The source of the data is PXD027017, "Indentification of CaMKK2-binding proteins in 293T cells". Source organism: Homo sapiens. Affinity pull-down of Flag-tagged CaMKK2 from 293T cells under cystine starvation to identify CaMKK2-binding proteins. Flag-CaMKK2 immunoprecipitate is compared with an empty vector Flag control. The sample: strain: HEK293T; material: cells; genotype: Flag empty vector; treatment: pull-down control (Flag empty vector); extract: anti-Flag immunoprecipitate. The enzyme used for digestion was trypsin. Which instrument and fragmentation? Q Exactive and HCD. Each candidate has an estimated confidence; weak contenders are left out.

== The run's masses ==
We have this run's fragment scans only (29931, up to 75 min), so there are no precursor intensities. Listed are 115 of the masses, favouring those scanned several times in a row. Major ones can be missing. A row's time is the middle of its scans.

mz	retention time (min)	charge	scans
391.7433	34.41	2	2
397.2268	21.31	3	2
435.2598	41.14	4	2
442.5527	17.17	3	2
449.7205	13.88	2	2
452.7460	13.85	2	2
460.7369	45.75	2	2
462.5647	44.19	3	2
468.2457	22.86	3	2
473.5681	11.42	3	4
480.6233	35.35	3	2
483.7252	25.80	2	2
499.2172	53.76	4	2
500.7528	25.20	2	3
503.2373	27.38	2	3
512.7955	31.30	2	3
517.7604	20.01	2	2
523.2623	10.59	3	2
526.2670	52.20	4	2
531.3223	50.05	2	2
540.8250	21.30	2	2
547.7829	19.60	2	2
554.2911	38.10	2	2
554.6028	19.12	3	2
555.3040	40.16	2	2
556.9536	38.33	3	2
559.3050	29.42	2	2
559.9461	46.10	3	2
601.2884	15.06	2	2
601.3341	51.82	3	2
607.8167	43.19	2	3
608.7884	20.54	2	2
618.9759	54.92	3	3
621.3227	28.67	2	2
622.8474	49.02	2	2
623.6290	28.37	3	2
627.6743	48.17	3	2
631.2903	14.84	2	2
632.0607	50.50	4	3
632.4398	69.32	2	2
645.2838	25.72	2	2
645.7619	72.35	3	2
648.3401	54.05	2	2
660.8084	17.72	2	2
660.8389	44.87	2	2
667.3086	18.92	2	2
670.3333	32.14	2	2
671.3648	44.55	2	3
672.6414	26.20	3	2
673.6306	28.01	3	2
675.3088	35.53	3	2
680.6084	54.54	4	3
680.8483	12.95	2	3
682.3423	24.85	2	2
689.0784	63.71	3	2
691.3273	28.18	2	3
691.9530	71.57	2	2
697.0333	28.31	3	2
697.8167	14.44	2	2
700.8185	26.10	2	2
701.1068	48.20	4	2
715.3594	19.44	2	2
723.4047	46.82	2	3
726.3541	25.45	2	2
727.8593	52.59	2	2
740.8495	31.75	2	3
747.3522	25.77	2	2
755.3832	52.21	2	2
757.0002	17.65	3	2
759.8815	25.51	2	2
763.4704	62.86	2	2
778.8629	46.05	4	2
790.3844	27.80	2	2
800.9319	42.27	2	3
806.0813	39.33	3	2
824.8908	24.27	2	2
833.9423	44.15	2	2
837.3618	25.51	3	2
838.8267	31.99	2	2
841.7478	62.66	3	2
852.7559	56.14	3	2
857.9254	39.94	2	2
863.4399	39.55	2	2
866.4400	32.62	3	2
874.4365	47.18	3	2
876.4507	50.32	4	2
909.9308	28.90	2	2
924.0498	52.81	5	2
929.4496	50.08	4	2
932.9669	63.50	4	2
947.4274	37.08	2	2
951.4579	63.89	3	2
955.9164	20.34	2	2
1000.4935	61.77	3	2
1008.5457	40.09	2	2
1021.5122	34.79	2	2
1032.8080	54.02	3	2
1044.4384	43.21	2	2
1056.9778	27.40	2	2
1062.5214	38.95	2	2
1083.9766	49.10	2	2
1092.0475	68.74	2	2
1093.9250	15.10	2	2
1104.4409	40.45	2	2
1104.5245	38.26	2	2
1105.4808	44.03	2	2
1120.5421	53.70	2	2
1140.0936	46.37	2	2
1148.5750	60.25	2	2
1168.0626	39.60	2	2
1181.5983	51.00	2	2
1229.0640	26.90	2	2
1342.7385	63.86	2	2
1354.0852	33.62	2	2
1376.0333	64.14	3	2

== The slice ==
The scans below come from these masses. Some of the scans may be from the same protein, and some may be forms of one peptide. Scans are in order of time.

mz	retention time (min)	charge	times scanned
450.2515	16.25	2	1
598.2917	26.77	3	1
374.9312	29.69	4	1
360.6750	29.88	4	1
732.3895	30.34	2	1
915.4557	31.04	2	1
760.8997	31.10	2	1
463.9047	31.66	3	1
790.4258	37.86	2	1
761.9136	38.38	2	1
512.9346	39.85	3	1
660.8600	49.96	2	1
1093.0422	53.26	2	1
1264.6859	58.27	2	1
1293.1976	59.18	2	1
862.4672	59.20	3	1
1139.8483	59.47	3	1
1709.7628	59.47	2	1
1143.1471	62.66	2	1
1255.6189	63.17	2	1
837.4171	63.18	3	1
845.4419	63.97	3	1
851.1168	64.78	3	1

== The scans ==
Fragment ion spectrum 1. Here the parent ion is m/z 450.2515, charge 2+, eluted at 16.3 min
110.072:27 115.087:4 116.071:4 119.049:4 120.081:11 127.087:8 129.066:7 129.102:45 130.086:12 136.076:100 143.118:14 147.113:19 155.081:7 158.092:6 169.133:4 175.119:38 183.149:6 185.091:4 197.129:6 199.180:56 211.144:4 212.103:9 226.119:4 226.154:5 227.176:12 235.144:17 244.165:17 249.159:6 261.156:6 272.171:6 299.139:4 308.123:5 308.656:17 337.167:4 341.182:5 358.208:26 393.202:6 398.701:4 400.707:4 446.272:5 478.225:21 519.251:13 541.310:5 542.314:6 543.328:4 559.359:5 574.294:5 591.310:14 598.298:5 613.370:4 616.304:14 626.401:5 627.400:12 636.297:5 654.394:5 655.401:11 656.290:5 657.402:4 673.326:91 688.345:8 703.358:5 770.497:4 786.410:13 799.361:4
First choice: LLGPSQER (confident, 99%)
Protein: HAUS augmin-like complex subunit 4 (HAUS4, Q9H6D7)
Labelled peaks: 158.092 [y1-NH3]; 175.119 [y1]; 199.180 [a2]; 227.176 [b2]; 308.656 [y5(2+)]; 337.167 [y6(2+)]; 519.251 [y4]; 598.298 [y5-H2O]; 616.304 [y5]; 673.326 [y6]; 786.410 [y7]

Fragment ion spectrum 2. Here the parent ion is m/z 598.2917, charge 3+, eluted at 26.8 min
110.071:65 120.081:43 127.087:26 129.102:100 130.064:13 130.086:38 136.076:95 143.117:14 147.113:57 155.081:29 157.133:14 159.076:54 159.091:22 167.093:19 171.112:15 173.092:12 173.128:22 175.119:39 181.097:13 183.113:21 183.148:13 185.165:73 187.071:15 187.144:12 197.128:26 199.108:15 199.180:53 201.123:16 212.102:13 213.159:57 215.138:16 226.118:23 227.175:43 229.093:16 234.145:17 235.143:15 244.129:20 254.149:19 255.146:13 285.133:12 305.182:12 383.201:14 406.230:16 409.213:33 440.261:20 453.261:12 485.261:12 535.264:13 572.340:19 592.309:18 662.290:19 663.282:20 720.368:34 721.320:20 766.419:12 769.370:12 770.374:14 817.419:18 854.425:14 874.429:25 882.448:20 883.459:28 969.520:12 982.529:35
First choice: DAPVH[Carbamidomethyl]GSPTGPGAWTASK (tentative, 45%); [Carbamidomethyl]-DAPVHGSPTGPGAWTASK (doubtful, 20%); something unlisted (doubtful, 35%)
Too few site-determining ions to place the modification firmly.
Protein: Programmed cell death protein 2-like (PDCD2L, Q9BRP1), if the peptide is right
Labelled peaks (top candidate): 110.071 [imm. H]; 129.102 [y1-H2O]; 130.086 [y1-NH3]; 147.113 [y1]; 159.076 [a2]; 159.091 [imm. W]; 187.071 [b2]; 212.102 [int GPG]; 226.118 [int PGA]; 234.145 [y2]; 305.182 [y3]; 406.230 [y4]; 409.213 [y8(2+)]; 535.264 [int PVH[Carbamidomethyl]GS]; 592.309 [y5]; 720.368 [y7]; 721.320 [b7]; 817.419 [y8]

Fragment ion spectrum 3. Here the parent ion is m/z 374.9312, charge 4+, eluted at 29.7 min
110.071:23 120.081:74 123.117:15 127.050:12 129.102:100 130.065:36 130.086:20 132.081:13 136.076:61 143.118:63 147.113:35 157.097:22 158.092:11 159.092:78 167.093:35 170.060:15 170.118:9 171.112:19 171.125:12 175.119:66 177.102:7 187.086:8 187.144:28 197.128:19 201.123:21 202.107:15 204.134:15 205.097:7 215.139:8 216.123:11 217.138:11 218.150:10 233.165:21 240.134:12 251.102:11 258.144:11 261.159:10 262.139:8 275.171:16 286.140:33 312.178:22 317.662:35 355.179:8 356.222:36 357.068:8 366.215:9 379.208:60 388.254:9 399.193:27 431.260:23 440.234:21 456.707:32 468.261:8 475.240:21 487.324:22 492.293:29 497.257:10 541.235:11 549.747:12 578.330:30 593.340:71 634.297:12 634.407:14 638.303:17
First choice: LGDLWDYH[Carbamidomethyl]QHR (leaning, 70%); something unlisted (doubtful, 30%)
Protein: Iron-sulfur cluster assembly factor IBA57, mitochondrial (IBA57, Q5T440), if the peptide is right
Labelled peaks: 110.071 [imm. H]; 136.076 [imm. Y]; 143.118 [a2]; 158.092 [y1-NH3]; 159.092 [imm. W]; 171.112 [b2]; 175.119 [y1]; 258.144 [a3]; 286.140 [b3]; 312.178 [y2]; 317.662 [y4(2+)]; 399.193 [y5(2+)]; 440.234 [y3]; 456.707 [y6(2+)]; 541.235 [y7-NH3(2+)]; 549.747 [y7(2+)]

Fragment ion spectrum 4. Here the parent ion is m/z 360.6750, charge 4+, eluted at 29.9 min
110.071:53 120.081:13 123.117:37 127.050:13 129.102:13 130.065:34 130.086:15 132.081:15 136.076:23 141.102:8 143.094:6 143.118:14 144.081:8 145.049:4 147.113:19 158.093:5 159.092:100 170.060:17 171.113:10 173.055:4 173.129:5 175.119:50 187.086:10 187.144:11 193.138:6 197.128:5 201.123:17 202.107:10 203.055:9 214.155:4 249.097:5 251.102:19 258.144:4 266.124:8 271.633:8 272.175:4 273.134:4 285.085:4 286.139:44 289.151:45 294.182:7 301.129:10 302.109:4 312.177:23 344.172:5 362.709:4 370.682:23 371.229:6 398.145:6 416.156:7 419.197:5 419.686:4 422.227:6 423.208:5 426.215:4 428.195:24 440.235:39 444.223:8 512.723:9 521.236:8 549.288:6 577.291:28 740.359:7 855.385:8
First choice: LGDLWDYHQHR (confident, 99%)
Protein: Iron-sulfur cluster assembly factor IBA57, mitochondrial (IBA57, Q5T440)
Labelled peaks: 110.071 [imm. H]; 136.076 [imm. Y]; 143.118 [a2]; 158.093 [y1-NH3]; 159.092 [imm. W]; 171.113 [b2]; 173.055 [int GD]; 175.119 [y1]; 258.144 [a3]; 266.124 [int HQ]; 273.134 [int YH-CO]; 286.139 [b3]; 289.151 [y4(2+)]; 301.129 [int YH]; 312.177 [y2]; 370.682 [y5(2+)]; 416.156 [int DYH]; 419.686 [y6-NH3(2+)]; 422.227 [y3-H2O]; 423.208 [y3-NH3]; 428.195 [y6(2+)]; 440.235 [y3]; 512.723 [y7-NH3(2+)]; 521.236 [y7(2+)]; 577.291 [y4]; 740.359 [y5]; 855.385 [y6]

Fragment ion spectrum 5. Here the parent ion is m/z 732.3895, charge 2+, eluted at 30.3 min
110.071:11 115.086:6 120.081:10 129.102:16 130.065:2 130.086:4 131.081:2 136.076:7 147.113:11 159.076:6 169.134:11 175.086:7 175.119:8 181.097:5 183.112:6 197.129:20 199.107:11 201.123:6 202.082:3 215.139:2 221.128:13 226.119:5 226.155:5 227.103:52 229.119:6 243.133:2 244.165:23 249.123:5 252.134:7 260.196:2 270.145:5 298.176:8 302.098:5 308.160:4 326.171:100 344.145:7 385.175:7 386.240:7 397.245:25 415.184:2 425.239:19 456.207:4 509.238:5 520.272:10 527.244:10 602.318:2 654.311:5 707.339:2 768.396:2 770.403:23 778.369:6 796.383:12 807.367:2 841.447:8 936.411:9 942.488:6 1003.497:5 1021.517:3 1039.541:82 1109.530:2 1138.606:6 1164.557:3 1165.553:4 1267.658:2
First choice: VPEVPTAPATDAAPK (confident, 99%)
Protein: Septin-9 (SEPTIN9, Q9UHD8)
Labelled peaks: 129.102 [y1-H2O]; 130.086 [y1-NH3]; 147.113 [y1]; 169.134 [a2]; 181.097 [int PT-H2O]; 197.129 [b2]; 199.107 [int PT]; 201.123 [int EV-CO]; 226.155 [y2-H2O]; 227.103 [int PE]; 229.119 [int EV]; 244.165 [y2]; 252.134 [int PTA-H2O]; 270.145 [int PTA]; 298.176 [a3]; 308.160 [b3-H2O]; 326.171 [b3]; 386.240 [y4]; 397.245 [a4]; 425.239 [b4]; 456.207 [int PATDA]; 520.272 [y11(2+)]; 527.244 [int PATDAA]; 602.318 [y6]; 770.403 [y8]; 841.447 [y9]; 942.488 [y10]; 1039.541 [y11]; 1138.606 [y12]; 1267.658 [y13]

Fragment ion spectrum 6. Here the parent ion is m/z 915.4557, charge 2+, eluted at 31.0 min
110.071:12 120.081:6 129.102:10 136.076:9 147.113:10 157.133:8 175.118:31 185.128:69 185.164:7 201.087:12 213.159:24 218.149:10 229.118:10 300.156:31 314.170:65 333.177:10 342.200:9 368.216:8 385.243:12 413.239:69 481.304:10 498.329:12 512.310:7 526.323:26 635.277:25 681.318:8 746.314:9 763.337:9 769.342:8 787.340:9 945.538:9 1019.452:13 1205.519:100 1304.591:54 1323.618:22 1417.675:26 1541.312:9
First choice: LAEVLVGEQQQC[Propionamide]QDAK (leaning, 75%); something unlisted (doubtful, 25%)
Protein: HAUS augmin-like complex subunit 4 (HAUS4, Q9H6D7), if the peptide is right
Labelled peaks: 129.102 [y1-H2O]; 147.113 [y1]; 157.133 [a2]; 185.128 [b2]; 185.164 [int VL-CO]; 201.087 [int AE]; 213.159 [int VL]; 218.149 [y2]; 229.118 [int EV]; 300.156 [int AEV]; 314.170 [b3]; 333.177 [y3]; 342.200 [int EVL]; 385.243 [a4]; 413.239 [b4]; 498.329 [a5]; 526.323 [b5]; 635.277 [y5]; 746.314 [y6-NH3]; 763.337 [y6]; 1019.452 [y8]; 1205.519 [y10]; 1304.591 [y11]; 1417.675 [y12]

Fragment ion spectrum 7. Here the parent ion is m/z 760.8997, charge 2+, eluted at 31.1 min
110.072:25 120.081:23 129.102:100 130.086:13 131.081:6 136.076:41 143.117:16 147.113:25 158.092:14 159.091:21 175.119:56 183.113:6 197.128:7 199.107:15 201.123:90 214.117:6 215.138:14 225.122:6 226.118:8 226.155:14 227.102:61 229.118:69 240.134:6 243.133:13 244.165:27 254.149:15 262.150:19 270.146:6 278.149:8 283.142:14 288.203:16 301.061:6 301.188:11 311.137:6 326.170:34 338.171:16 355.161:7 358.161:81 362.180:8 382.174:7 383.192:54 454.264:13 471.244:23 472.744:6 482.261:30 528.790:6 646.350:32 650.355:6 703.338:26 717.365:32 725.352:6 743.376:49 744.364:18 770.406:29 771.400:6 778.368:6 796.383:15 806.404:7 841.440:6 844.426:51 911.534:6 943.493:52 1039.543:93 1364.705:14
Relative to scan 5, the neutral mass is about 57.02 Da heavier. Recurring here: scan 5's y1, y2, y8, y9 and y11. Moved by the same mass: scan 5's b2 to 254.149, b3 to 383.192, b4 to 482.261.
First choice: [Carbamidomethyl]-VPEVPTAPATDAAPK (fairly confident, 90%)
Protein: Septin-9 (SEPTIN9, Q9UHD8)
Labelled peaks: 129.102 [a1]; 130.086 [y1-NH3]; 147.113 [y1]; 226.155 [a2]; 240.134 [int APA]; 244.165 [y2]; 254.149 [b2]; 270.146 [int PTA]; 326.170 [int PEV]; 355.161 [int DAAP]; 383.192 [b3]; 454.264 [a4]; 482.261 [b4]; 770.406 [y8]; 841.440 [y9]; 1039.543 [y11]; 1364.705 [y14]

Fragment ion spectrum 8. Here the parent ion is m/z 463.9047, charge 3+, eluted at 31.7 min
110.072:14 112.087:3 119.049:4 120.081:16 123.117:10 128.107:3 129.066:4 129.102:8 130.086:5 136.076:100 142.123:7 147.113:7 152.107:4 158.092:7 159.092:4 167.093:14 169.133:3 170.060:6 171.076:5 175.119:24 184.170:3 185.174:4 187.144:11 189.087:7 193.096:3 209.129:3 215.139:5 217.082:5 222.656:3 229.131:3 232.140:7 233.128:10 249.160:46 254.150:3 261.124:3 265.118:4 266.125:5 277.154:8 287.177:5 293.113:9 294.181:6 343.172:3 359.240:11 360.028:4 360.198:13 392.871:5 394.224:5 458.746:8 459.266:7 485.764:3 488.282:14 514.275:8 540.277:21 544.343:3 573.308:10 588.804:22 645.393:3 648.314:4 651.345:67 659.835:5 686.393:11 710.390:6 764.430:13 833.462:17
First choice: AGYAH[Carbamidomethyl]FLNVQGR (leaning, 70%); something unlisted (doubtful, 30%)
Protein: Iron-sulfur cluster assembly factor IBA57, mitochondrial (IBA57, Q5T440), if the peptide is right
Labelled peaks: 110.072 [imm. H]; 112.087 [imm. R-NH3]; 120.081 [imm. F]; 129.066 [b2]; 136.076 [imm. Y]; 158.092 [y1-NH3]; 175.119 [y1]; 232.140 [y2]; 343.172 [y3-NH3]; 360.198 [y3]; 459.266 [y4]; 514.275 [y8(2+)]; 573.308 [y5]; 659.835 [y11(2+)]; 686.393 [y6]; 833.462 [y7]

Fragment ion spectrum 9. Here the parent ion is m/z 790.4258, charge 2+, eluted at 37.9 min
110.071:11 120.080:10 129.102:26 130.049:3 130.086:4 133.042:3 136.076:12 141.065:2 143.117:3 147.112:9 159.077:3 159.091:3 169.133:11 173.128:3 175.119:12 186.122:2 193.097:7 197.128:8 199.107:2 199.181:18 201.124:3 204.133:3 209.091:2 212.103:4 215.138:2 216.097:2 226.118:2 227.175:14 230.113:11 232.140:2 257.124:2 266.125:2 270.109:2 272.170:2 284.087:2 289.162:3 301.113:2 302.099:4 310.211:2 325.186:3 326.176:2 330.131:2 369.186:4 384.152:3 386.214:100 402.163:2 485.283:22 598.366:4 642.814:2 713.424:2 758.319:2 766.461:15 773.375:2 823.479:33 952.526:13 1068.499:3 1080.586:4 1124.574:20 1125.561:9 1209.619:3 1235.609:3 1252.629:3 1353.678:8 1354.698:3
First choice: LLTQD[Carbamidomethyl]EGPALVPGGR (fairly confident, 90%)
Protein: Iron-sulfur cluster assembly factor IBA57, mitochondrial (IBA57, Q5T440)
Labelled peaks: 169.133 [int VP-CO]; 175.119 [y1]; 197.128 [int VP]; 199.181 [a2]; 212.103 [int PGG]; 215.138 [int LT]; 226.118 [int GPA]; 227.175 [b2]; 230.113 [int TQ]; 232.140 [y2]; 284.087 [int D[Carbamidomethyl]E-H2O]; 289.162 [y3]; 301.113 [int QD[Carbamidomethyl]]; 302.099 [int D[Carbamidomethyl]E]; 310.211 [b3-H2O]; 369.186 [y4-NH3]; 384.152 [int TQD[Carbamidomethyl]-H2O]; 386.214 [y4]; 402.163 [int TQD[Carbamidomethyl]]; 485.283 [y5]; 598.366 [y6]; 766.461 [y8]; 823.479 [y9]; 952.526 [y10]; 1124.574 [y11]; 1235.609 [y12-NH3]; 1252.629 [y12]; 1353.678 [y13]

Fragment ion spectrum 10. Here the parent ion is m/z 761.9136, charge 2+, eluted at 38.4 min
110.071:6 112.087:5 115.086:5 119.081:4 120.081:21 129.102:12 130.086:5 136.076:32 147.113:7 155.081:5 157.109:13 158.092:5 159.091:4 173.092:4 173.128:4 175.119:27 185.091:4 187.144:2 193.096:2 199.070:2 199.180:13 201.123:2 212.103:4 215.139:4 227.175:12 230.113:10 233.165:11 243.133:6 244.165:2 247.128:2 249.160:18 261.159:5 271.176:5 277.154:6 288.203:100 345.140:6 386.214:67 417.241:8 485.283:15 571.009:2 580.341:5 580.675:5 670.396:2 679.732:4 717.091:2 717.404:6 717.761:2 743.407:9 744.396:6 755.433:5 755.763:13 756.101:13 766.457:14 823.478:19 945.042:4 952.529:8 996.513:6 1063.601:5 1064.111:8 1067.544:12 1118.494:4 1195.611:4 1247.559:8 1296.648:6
Compared with scan 9, the neutral mass is about 57.02 Da lighter. The peaks in common include that scan's b2, y1, y4, y5, y8, y9 and y10. Moved by the same mass: that scan's y11 to 1067.544, y12 to 1195.611, y13 to 1296.648.
First choice: LLTQDEGPALVPGGR (confident, 99%)
Protein: Iron-sulfur cluster assembly factor IBA57, mitochondrial (IBA57, Q5T440)
Labelled peaks: 112.087 [imm. R-NH3]; 157.109 [y1-H2O]; 158.092 [y1-NH3]; 175.119 [y1]; 199.180 [a2]; 212.103 [int PGG]; 227.175 [b2]; 345.140 [int TQD]; 386.214 [y4]; 485.283 [y5]; 766.457 [y8]; 823.478 [y9]; 952.529 [y10]; 1067.544 [y11]; 1195.611 [y12]; 1296.648 [y13]

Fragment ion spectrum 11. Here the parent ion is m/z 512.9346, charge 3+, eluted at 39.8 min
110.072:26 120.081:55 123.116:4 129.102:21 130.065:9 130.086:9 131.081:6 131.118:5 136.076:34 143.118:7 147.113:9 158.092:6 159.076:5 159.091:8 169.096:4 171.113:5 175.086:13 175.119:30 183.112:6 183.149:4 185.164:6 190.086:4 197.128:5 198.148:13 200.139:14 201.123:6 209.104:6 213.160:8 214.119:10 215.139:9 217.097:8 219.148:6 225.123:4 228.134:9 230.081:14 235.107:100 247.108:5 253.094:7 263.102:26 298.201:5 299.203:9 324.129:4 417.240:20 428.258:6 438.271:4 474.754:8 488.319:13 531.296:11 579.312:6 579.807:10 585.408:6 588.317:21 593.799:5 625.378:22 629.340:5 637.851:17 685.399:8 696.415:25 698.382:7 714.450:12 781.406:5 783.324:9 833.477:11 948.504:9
First choice: DFVNLDHAHSLLR (confident, 99%)
Protein: Programmed cell death protein 2-like (PDCD2L, Q9BRP1)
Labelled peaks: 110.072 [imm. H]; 120.081 [imm. F]; 158.092 [y1-NH3]; 175.119 [y1]; 183.112 [int SL-H2O]; 200.139 [int NL-CO]; 201.123 [int SL]; 209.104 [int HA]; 214.119 [int VN]; 228.134 [int NL]; 235.107 [a2]; 253.094 [int DH]; 263.102 [b2]; 324.129 [int DHA]; 417.240 [y7(2+)]; 474.754 [y8(2+)]; 488.319 [y4]; 531.296 [y9(2+)]; 579.312 [y10-H2O(2+)]; 579.807 [y10-NH3(2+)]; 588.317 [y10(2+)]; 625.378 [y5]; 629.340 [y11-NH3(2+)]; 637.851 [y11(2+)]; 696.415 [y6]; 833.477 [y7]; 948.504 [y8]

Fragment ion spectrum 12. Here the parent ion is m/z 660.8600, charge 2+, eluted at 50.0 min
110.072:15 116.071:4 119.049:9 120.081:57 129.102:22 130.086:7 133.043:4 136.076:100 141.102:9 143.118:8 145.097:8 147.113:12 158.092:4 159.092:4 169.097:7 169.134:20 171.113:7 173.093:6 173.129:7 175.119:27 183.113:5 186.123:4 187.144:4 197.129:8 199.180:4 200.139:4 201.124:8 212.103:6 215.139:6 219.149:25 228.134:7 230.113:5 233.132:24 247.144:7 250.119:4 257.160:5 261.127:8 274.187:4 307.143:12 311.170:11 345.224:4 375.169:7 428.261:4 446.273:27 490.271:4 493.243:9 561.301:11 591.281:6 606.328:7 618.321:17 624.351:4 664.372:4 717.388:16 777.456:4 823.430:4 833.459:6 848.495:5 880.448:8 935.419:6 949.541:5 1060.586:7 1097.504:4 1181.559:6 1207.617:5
First choice: M[Oxidation]ININILSVC[Carbamidomethyl]K (fairly confident, 90%)
Protein: Very-long-chain 3-oxoacyl-CoA reductase (HSD17B12, Q53GQ0)
Labelled peaks: 129.102 [y1-H2O]; 130.086 [y1-NH3]; 133.043 [imm. C(cam)]; 147.113 [y1]; 197.129 [b2-CH4SO]; 233.132 [a2]; 261.127 [b2]; 307.143 [y2]; 311.170 [b3-CH4SO]; 375.169 [b3]; 493.243 [y4]; 606.328 [y5]; 833.459 [y7]; 1060.586 [y9]

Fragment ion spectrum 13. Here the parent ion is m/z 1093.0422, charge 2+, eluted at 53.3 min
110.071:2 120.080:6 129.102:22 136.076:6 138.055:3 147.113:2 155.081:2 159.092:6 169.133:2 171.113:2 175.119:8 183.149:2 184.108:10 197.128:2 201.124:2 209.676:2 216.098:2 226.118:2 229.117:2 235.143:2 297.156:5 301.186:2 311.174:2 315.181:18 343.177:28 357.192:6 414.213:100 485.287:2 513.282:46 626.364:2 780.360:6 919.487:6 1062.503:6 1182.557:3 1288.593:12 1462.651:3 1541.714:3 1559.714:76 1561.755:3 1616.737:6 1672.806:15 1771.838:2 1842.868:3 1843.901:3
First choice: [Carbamidomethyl]-VWAVLPSSPEAC[Carbamidomethyl]GAASLQER (tentative, 40%); something unlisted (tentative, 60%)
Protein: Iron-sulfur cluster assembly factor IBA57, mitochondrial (IBA57, Q5T440), if the peptide is right
Labelled peaks: 129.102 [a1]; 159.092 [imm. W]; 171.113 [int AV]; 175.119 [y1]; 201.124 [int SL]; 315.181 [a2]; 343.177 [b2]; 357.192 [int WAV]; 414.213 [b3]; 485.287 [a4]; 513.282 [b4]; 626.364 [b5]; 780.360 [y15(2+)]; 1062.503 [y10]; 1288.593 [y12]; 1462.651 [y14]; 1541.714 [y15-H2O]; 1559.714 [y15]; 1672.806 [y16]

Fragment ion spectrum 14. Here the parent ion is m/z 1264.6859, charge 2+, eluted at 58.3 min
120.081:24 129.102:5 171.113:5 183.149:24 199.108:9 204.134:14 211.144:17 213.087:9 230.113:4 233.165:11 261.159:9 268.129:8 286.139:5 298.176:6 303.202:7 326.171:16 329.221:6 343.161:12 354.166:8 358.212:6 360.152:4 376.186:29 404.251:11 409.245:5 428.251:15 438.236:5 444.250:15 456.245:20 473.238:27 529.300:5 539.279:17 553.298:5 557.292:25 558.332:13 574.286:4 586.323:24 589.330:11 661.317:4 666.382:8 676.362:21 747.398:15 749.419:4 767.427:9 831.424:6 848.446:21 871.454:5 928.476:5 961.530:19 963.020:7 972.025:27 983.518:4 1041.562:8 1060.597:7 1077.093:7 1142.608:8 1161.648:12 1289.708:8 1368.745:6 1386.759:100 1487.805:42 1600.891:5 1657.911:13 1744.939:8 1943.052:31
First choice: FLDPLPTSGITPGATVLTASGQTVGK (confident, 99%)
Protein: Iron-sulfur cluster assembly factor IBA57, mitochondrial (IBA57, Q5T440)
Labelled peaks: 120.081 [imm. F]; 129.102 [y1-H2O]; 171.113 [int GI]; 183.149 [int PL-CO]; 199.108 [int PT]; 204.134 [y2]; 211.144 [int PL]; 213.087 [int DP]; 230.113 [int QT]; 233.165 [a2]; 261.159 [b2]; 268.129 [int PTS-H2O]; 286.139 [int PTS]; 303.202 [y3]; 326.171 [int LDP]; 343.161 [int PTSG]; 376.186 [b3]; 404.251 [y4]; 409.245 [int PLPT]; 456.245 [int PTSGI]; 473.238 [b4]; 553.298 [int PLPTSG]; 557.292 [int PTSGIT]; 558.332 [a5]; 586.323 [b5]; 589.330 [y6]; 676.362 [y7]; 747.398 [y8]; 831.424 [y9-NH3]; 848.446 [y9]; 871.454 [b8]; 928.476 [b9]; 961.530 [y10]; 963.020 [y21-H2O(2+)]; 972.025 [y21(2+)]; 1041.562 [b10]; 1060.597 [y11]; 1077.093 [y23(2+)]; 1142.608 [b11]; 1161.648 [y12]; 1289.708 [y14]; 1368.745 [y15-H2O]; 1386.759 [y15]; 1487.805 [y16]; 1600.891 [y17]; 1657.911 [y18]; 1744.939 [y19]; 1943.052 [y21]

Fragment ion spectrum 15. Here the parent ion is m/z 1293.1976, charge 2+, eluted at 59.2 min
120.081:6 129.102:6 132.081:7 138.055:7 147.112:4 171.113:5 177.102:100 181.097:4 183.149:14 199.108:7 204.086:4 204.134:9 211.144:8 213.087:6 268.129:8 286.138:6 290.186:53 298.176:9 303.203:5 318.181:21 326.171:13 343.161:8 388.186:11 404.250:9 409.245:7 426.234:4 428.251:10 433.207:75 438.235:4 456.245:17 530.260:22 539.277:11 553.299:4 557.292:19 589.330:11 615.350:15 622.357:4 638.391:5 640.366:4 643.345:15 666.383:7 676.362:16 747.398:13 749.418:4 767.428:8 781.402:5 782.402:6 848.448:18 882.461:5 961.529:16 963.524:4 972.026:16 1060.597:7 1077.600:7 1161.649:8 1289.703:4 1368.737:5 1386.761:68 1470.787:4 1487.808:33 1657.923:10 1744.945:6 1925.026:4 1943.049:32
Compared with scan 14, the neutral mass is about 57.02 Da heavier. The peaks in common include that scan's y12, y14, y15, y16, y18, y19, y21 and y21(2+). Shifted by that mass: that scan's b2 to 318.181, b3 to 433.207, b4 to 530.260, b5 to 643.345.
First choice: [Carbamidomethyl]-FLDPLPTSGITPGATVLTASGQTVGK (leaning, 75%); something unlisted (doubtful, 25%)
Protein: Iron-sulfur cluster assembly factor IBA57, mitochondrial (IBA57, Q5T440), if the peptide is right
Labelled peaks: 120.081 [imm. F]; 129.102 [y1-H2O]; 147.112 [y1]; 171.113 [int GI]; 177.102 [a1]; 181.097 [int PT-H2O]; 183.149 [int PL-CO]; 199.108 [int PT]; 204.134 [y2]; 211.144 [int PL]; 213.087 [int DP]; 268.129 [int PTS-H2O]; 286.138 [int PTS]; 290.186 [a2]; 303.203 [y3]; 318.181 [b2]; 326.171 [int LDP]; 343.161 [int PTSG]; 404.250 [y4]; 409.245 [int PLPT]; 426.234 [int PGATV]; 433.207 [b3]; 456.245 [int PTSGI]; 530.260 [b4]; 553.299 [int PLPTSG]; 557.292 [int PTSGIT]; 589.330 [y6]; 615.350 [a5]; 643.345 [b5]; 676.362 [y7]; 747.398 [y8]; 848.448 [y9]; 961.529 [y10]; 972.026 [y21(2+)]; 1060.597 [y11]; 1161.649 [y12]; 1289.703 [y14]; 1368.737 [y15-H2O]; 1386.761 [y15]; 1470.787 [y16-NH3]; 1487.808 [y16]; 1657.923 [y18]; 1744.945 [y19]; 1925.026 [y21-H2O]; 1943.049 [y21]

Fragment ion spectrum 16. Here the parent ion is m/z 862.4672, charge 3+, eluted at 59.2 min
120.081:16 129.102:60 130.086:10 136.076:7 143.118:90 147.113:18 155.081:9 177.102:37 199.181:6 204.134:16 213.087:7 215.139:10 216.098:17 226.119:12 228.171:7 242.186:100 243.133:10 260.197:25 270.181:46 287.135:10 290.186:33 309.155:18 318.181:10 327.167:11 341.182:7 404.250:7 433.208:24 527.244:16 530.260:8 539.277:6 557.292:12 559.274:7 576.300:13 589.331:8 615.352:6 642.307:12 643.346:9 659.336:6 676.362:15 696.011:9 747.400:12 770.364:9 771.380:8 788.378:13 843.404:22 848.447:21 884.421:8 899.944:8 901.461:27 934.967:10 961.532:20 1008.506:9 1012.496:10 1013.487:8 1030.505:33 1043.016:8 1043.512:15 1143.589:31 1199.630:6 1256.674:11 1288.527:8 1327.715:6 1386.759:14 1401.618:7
Compared with scan 14, the neutral mass is about 57.02 Da heavier. The peaks in common include that scan's y2, y4, y6, y7, y8, y9, y10 and y15. Moved by the same mass: that scan's b2 to 318.181, b3 to 433.208, b4 to 530.260, b5 to 643.346, b11 to 1199.630.
First choice: [Carbamidomethyl]-FLDPLPTSGITPGATVLTASGQTVGK (leaning, 70%); something unlisted (doubtful, 30%)
Protein: Iron-sulfur cluster assembly factor IBA57, mitochondrial (IBA57, Q5T440), if the peptide is right
Labelled peaks: 120.081 [imm. F]; 129.102 [y1-H2O]; 130.086 [y1-NH3]; 147.113 [y1]; 177.102 [a1]; 204.134 [y2]; 216.098 [int ASG]; 226.119 [int PGA]; 287.135 [int GQT]; 290.186 [a2]; 318.181 [b2]; 327.167 [int TPGA]; 404.250 [y4]; 433.208 [b3]; 530.260 [b4]; 557.292 [int PTSGIT]; 589.331 [y6]; 615.352 [a5]; 643.346 [b5]; 659.336 [y7-NH3]; 676.362 [y7]; 747.400 [y8]; 848.447 [y9]; 961.532 [y10]; 1199.630 [b11]; 1386.759 [y15]

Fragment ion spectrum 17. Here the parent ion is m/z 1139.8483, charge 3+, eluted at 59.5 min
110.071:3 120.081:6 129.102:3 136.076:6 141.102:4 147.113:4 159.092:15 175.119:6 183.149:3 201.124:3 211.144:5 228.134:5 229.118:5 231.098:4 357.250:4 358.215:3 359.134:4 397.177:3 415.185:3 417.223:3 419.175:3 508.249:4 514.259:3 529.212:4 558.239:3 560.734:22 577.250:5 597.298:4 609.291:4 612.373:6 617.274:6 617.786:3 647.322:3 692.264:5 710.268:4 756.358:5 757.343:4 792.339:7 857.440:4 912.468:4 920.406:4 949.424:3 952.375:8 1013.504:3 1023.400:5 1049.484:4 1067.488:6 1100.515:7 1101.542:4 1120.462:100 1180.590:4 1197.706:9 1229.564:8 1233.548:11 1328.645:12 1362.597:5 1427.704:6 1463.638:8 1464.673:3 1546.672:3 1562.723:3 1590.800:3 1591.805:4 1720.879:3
First choice: YSWSGEPLFLTC[Carbamidomethyl]PTSEVTELPAC[Carbamidomethyl]SQC[Carbamidomethyl]GGQR (confident, 99%)
Protein: Programmed cell death protein 2-like (PDCD2L, Q9BRP1)
Labelled peaks: 120.081 [imm. F]; 136.076 [imm. Y]; 159.092 [imm. W]; 175.119 [y1]; 183.149 [int PL-CO]; 201.124 [int VT]; 211.144 [int PL]; 229.118 [int EV]; 231.098 [int TE]; 358.215 [int PLF]; 415.185 [int PTSE]; 417.223 [y4]; 419.175 [b3-H2O]; 560.734 [y10(2+)]; 577.250 [y5]; 617.274 [y11(2+)]; 692.264 [b6-H2O]; 710.268 [b6]; 792.339 [y7]; 920.406 [b8]; 952.375 [y8]; 1023.400 [y9]; 1049.484 [b9-H2O]; 1067.488 [b9]; 1120.462 [y10]; 1180.590 [b10]; 1233.548 [y11]; 1362.597 [y12]; 1463.638 [y13]; 1562.723 [y14]

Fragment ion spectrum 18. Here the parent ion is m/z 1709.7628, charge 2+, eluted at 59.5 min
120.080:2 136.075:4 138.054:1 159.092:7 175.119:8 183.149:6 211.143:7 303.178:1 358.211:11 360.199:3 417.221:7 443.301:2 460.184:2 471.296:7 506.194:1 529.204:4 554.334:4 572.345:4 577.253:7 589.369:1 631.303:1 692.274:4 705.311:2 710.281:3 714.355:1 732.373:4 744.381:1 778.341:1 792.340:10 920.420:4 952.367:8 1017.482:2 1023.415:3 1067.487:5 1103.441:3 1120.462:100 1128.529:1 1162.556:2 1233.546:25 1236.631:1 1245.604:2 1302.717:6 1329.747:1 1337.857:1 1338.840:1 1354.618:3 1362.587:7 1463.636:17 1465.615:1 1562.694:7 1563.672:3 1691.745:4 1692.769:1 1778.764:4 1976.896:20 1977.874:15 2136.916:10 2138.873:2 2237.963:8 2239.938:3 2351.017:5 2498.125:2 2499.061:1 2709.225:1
First choice: YSWSGEPLFLTC[Carbamidomethyl]PTSEVTELPAC[Carbamidomethyl]SQC[Carbamidomethyl]GGQR at M+1 (confident, 99%)
Protein: Programmed cell death protein 2-like (PDCD2L, Q9BRP1)
Labelled peaks: 120.080 [imm. F]; 136.075 [imm. Y]; 159.092 [imm. W]; 175.119 [y1]; 183.149 [int PL-CO]; 211.143 [int PL]; 303.178 [y2]; 358.211 [int PLF]; 360.199 [y3]; 417.221 [y4]; 460.184 [int WSGE]; 471.296 [int PLFL]; 572.345 [int PLFLT]; 577.253 [y5]; 692.274 [b6-H2O]; 705.311 [y6]; 710.281 [b6]; 732.373 [int PLFLTC[Carbamidomethyl]]; 792.340 [y7]; 920.420 [b8]; 952.367 [y8]; 1023.415 [y9]; 1067.487 [b9]; 1103.441 [y10-NH3]; 1120.462 [y10]; 1162.556 [b10-H2O]; 1233.546 [y11]; 1354.618 [y24(2+)]; 1362.587 [y12]; 1463.636 [y13]; 1562.694 [y14]; 1691.745 [y15]; 1778.764 [y16]; 1976.896 [y18]; 2136.916 [y19]; 2237.963 [y20]; 2351.017 [y21]; 2498.125 [y22]

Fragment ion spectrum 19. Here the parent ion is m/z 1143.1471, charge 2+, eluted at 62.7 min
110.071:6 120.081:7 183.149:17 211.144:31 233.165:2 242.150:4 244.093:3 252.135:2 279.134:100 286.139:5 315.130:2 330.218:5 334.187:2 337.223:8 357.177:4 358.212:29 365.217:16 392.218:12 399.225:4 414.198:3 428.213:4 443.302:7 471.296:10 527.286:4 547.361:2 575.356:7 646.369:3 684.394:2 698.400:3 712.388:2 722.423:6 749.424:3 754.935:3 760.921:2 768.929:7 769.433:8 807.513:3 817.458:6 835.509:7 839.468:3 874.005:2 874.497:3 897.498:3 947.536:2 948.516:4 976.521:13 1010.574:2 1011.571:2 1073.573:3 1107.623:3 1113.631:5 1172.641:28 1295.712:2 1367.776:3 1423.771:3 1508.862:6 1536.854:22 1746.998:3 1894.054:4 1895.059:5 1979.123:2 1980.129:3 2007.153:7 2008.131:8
First choice: LQDAVLGAAHPVPPGLPLFLPY (fairly confident, 90%)
Protein: Programmed cell death protein 2-like (PDCD2L, Q9BRP1)
Labelled peaks: 110.071 [imm. H]; 120.081 [imm. F]; 183.149 [int LP-CO]; 211.144 [int LP]; 242.150 [b2]; 244.093 [int QD]; 252.135 [int PPG]; 279.134 [y2]; 286.139 [int DAV]; 315.130 [int QDA]; 334.187 [int HPV]; 357.177 [b3]; 358.212 [int PLF]; 365.217 [int PPGL]; 392.218 [y3]; 399.225 [int DAVL]; 414.198 [int QDAV]; 428.213 [b4]; 471.296 [int LPLF]; 527.286 [b5]; 575.356 [int PPGLPL]; 712.388 [b15(2+)]; 749.424 [y6]; 768.929 [b16(2+)]; 769.433 [b16(2+) isotope]; 817.458 [b17(2+)]; 839.468 [b9]; 874.005 [b18(2+)]; 947.536 [b19(2+)]; 976.521 [b10]; 1073.573 [b11]; 1113.631 [y10]; 1172.641 [b12]; 1423.771 [b15]; 1508.862 [a16]; 1536.854 [b16]; 1746.998 [b18]; 1894.054 [b19]; 1895.059 [b19 isotope]; 2007.153 [b20]

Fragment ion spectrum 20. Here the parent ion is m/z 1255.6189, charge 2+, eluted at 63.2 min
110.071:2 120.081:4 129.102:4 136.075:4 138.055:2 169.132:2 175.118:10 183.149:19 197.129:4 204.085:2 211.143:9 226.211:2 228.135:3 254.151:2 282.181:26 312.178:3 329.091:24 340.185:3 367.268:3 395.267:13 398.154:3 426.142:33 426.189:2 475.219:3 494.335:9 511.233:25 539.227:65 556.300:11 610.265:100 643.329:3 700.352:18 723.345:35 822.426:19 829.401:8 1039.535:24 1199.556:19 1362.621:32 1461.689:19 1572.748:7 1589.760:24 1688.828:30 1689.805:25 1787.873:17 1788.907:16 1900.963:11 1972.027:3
First choice: C[Carbamidomethyl]GQ[Ammonia-loss]PLALVVQVYC[Carbamidomethyl]PLEGSPFHR (leaning, 75%); something unlisted (doubtful, 25%)
Protein: Programmed cell death protein 2-like (PDCD2L, Q9BRP1), if the peptide is right
Labelled peaks: 110.071 [imm. H]; 120.081 [imm. F]; 136.075 [imm. Y]; 175.118 [y1]; 183.149 [int PL-CO]; 211.143 [int PL]; 228.135 [int VQ]; 282.181 [int PLA]; 312.178 [y2]; 329.091 [b3]; 340.185 [int PLE]; 395.267 [int PLAL]; 426.142 [b4]; 494.335 [int PLALV]; 511.233 [a5]; 539.227 [b5]; 556.300 [y4]; 610.265 [b6]; 643.329 [y5]; 700.352 [y6]; 723.345 [b7]; 822.426 [b8]; 829.401 [y7]; 1039.535 [y9]; 1199.556 [y10]; 1362.621 [y11]; 1461.689 [y12]; 1572.748 [y13-NH3]; 1589.760 [y13]; 1688.828 [y14]; 1787.873 [y15]; 1900.963 [y16]; 1972.027 [y17]

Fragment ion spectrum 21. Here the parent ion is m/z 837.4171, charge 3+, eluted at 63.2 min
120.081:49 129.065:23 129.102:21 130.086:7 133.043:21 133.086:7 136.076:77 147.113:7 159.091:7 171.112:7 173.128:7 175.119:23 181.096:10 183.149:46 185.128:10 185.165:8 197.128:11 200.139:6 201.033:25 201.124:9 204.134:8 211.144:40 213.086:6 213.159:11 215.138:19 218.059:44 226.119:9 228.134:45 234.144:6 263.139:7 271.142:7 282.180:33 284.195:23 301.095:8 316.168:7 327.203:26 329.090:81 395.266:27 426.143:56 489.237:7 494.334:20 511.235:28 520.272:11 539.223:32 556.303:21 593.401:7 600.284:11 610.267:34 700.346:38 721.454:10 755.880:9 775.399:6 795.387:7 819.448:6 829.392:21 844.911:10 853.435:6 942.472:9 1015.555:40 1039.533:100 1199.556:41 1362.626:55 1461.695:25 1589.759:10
First choice: C[Carbamidomethyl]GQ[Ammonia-loss]PLALVVQVYC[Carbamidomethyl]PLEGSPFHR (leaning, 75%); something unlisted (doubtful, 25%)
Protein: Programmed cell death protein 2-like (PDCD2L, Q9BRP1), if the peptide is right
Labelled peaks: 120.081 [imm. F]; 133.043 [a1]; 136.076 [imm. Y]; 175.119 [y1]; 183.149 [int PL-CO]; 185.128 [int LA]; 185.165 [int LV-CO]; 200.139 [int VQ-CO]; 211.144 [int PL]; 213.159 [int LV]; 218.059 [b2]; 228.134 [int VQ]; 263.139 [int VY]; 282.180 [int PLA]; 284.195 [int ALV]; 301.095 [a3]; 327.203 [int VVQ]; 329.090 [b3]; 395.266 [int PLAL]; 426.143 [b4]; 494.334 [int PLALV]; 511.235 [a5]; 520.272 [y9(2+)]; 539.223 [b5]; 556.303 [y4]; 593.401 [int PLALVV]; 600.284 [y10(2+)]; 610.267 [b6]; 700.346 [y6]; 795.387 [y13(2+)]; 829.392 [y7]; 844.911 [y14(2+)]; 942.472 [y8]; 1039.533 [y9]; 1199.556 [y10]; 1362.626 [y11]; 1461.695 [y12]; 1589.759 [y13]

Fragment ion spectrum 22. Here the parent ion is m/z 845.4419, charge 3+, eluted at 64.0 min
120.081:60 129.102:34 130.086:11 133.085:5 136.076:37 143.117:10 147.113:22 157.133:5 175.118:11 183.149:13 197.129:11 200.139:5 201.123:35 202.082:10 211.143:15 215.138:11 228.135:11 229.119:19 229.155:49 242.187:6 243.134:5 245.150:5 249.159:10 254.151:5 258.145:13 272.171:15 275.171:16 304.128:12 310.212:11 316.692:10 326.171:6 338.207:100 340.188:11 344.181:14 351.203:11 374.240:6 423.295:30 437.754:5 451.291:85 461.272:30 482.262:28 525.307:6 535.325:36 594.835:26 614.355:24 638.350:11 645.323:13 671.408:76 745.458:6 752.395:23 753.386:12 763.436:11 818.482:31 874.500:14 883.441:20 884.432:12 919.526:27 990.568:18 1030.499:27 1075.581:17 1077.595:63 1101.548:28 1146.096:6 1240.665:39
First choice: DLPPGVALP[Oxidation]LESNLAFMNGVSFTK at M+1 (tentative, 55%); DLPP[Oxidation]GVALPLESNLAFMNGVSFTK at M+1 (doubtful, 30%); something unlisted (doubtful, 15%)
Too few site-determining ions to place the modification firmly.
Protein: Iron-sulfur cluster assembly factor IBA57, mitochondrial (IBA57, Q5T440)
Labelled peaks (top candidate): 120.081 [imm. F]; 129.102 [y1-H2O]; 130.086 [y1-NH3]; 147.113 [y1]; 201.123 [a2]; 228.135 [int GVA]; 229.119 [b2]; 254.151 [int PGV]; 326.171 [b3]; 351.203 [int PPGV]; 482.262 [y4]; 535.325 [int PPGVAL]; 638.350 [y6]; 752.395 [y7]; 763.436 [b8]; 883.441 [y8]; 1030.499 [y9]; 1101.548 [y10]

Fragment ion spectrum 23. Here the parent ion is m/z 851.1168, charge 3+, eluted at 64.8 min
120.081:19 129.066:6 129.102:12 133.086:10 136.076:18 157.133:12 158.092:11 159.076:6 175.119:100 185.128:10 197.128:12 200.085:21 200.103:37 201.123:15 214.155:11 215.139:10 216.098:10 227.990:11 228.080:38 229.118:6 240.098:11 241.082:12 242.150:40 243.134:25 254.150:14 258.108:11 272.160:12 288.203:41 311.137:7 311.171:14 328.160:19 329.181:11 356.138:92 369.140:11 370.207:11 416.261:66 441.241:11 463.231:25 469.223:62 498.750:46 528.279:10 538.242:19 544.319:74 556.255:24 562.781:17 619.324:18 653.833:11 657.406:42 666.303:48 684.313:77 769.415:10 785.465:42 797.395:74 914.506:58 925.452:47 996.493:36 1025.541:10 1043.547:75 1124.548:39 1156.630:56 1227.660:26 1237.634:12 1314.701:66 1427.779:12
First choice: unidentified

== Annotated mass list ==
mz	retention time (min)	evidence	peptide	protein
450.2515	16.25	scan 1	LLGPSQER	HAUS4
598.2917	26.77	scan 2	DAPVH[Carbamidomethyl]GSPTGPGAWTASK (only a guess)	PDCD2L, if the peptide is right
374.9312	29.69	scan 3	LGDLWDYH[Carbamidomethyl]QHR (uncertain)	IBA57, if the peptide is right
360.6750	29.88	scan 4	LGDLWDYHQHR	IBA57
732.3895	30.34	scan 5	VPEVPTAPATDAAPK	SEPTIN9
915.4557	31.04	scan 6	LAEVLVGEQQQC[Propionamide]QDAK (uncertain)	HAUS4, if the peptide is right
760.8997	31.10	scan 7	[Carbamidomethyl]-VPEVPTAPATDAAPK	SEPTIN9
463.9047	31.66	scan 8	AGYAH[Carbamidomethyl]FLNVQGR (uncertain)	IBA57, if the peptide is right
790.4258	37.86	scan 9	LLTQD[Carbamidomethyl]EGPALVPGGR	IBA57
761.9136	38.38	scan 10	LLTQDEGPALVPGGR	IBA57
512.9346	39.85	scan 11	DFVNLDHAHSLLR	PDCD2L
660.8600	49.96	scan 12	M[Oxidation]ININILSVC[Carbamidomethyl]K	HSD17B12
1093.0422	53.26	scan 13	[Carbamidomethyl]-VWAVLPSSPEAC[Carbamidomethyl]GAASLQER (only a guess)	IBA57, if the peptide is right
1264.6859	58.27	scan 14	FLDPLPTSGITPGATVLTASGQTVGK	IBA57
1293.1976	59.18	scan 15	[Carbamidomethyl]-FLDPLPTSGITPGATVLTASGQTVGK (uncertain)	IBA57, if the peptide is right
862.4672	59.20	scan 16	[Carbamidomethyl]-FLDPLPTSGITPGATVLTASGQTVGK (uncertain)	IBA57, if the peptide is right
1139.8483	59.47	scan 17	YSWSGEPLFLTC[Carbamidomethyl]PTSEVTELPAC[Carbamidomethyl]SQC[Carbamidomethyl]GGQR	PDCD2L
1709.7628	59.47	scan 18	YSWSGEPLFLTC[Carbamidomethyl]PTSEVTELPAC[Carbamidomethyl]SQC[Carbamidomethyl]GGQR at M+1	PDCD2L
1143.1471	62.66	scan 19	LQDAVLGAAHPVPPGLPLFLPY	PDCD2L
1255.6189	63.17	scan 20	C[Carbamidomethyl]GQ[Ammonia-loss]PLALVVQVYC[Carbamidomethyl]PLEGSPFHR (uncertain)	PDCD2L, if the peptide is right
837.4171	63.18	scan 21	C[Carbamidomethyl]GQ[Ammonia-loss]PLALVVQVYC[Carbamidomethyl]PLEGSPFHR (uncertain)	PDCD2L, if the peptide is right
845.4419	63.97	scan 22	DLPPGVALP[Oxidation]LESNLAFMNGVSFTK at M+1 (site uncertain)	IBA57
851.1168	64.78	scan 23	not assigned	-

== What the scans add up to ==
- Scans 4, 9, 10, 14 and 22: 4 peptides of Iron-sulfur cluster assembly factor IBA57, mitochondrial (IBA57, Q5T440). These scans cover residues 198-223, 234-257 and 284-309 of its 356 residues. Scans 3, 8, 13, 15 and 16 may belong here too.
- Scans 11, 17, 18 and 19: 3 peptides of Programmed cell death protein 2-like (PDCD2L, Q9BRP1). These scans cover residues 167-188, 200-212 and 267-296 of its 358 residues. Scans 2, 20 and 21 may belong here too.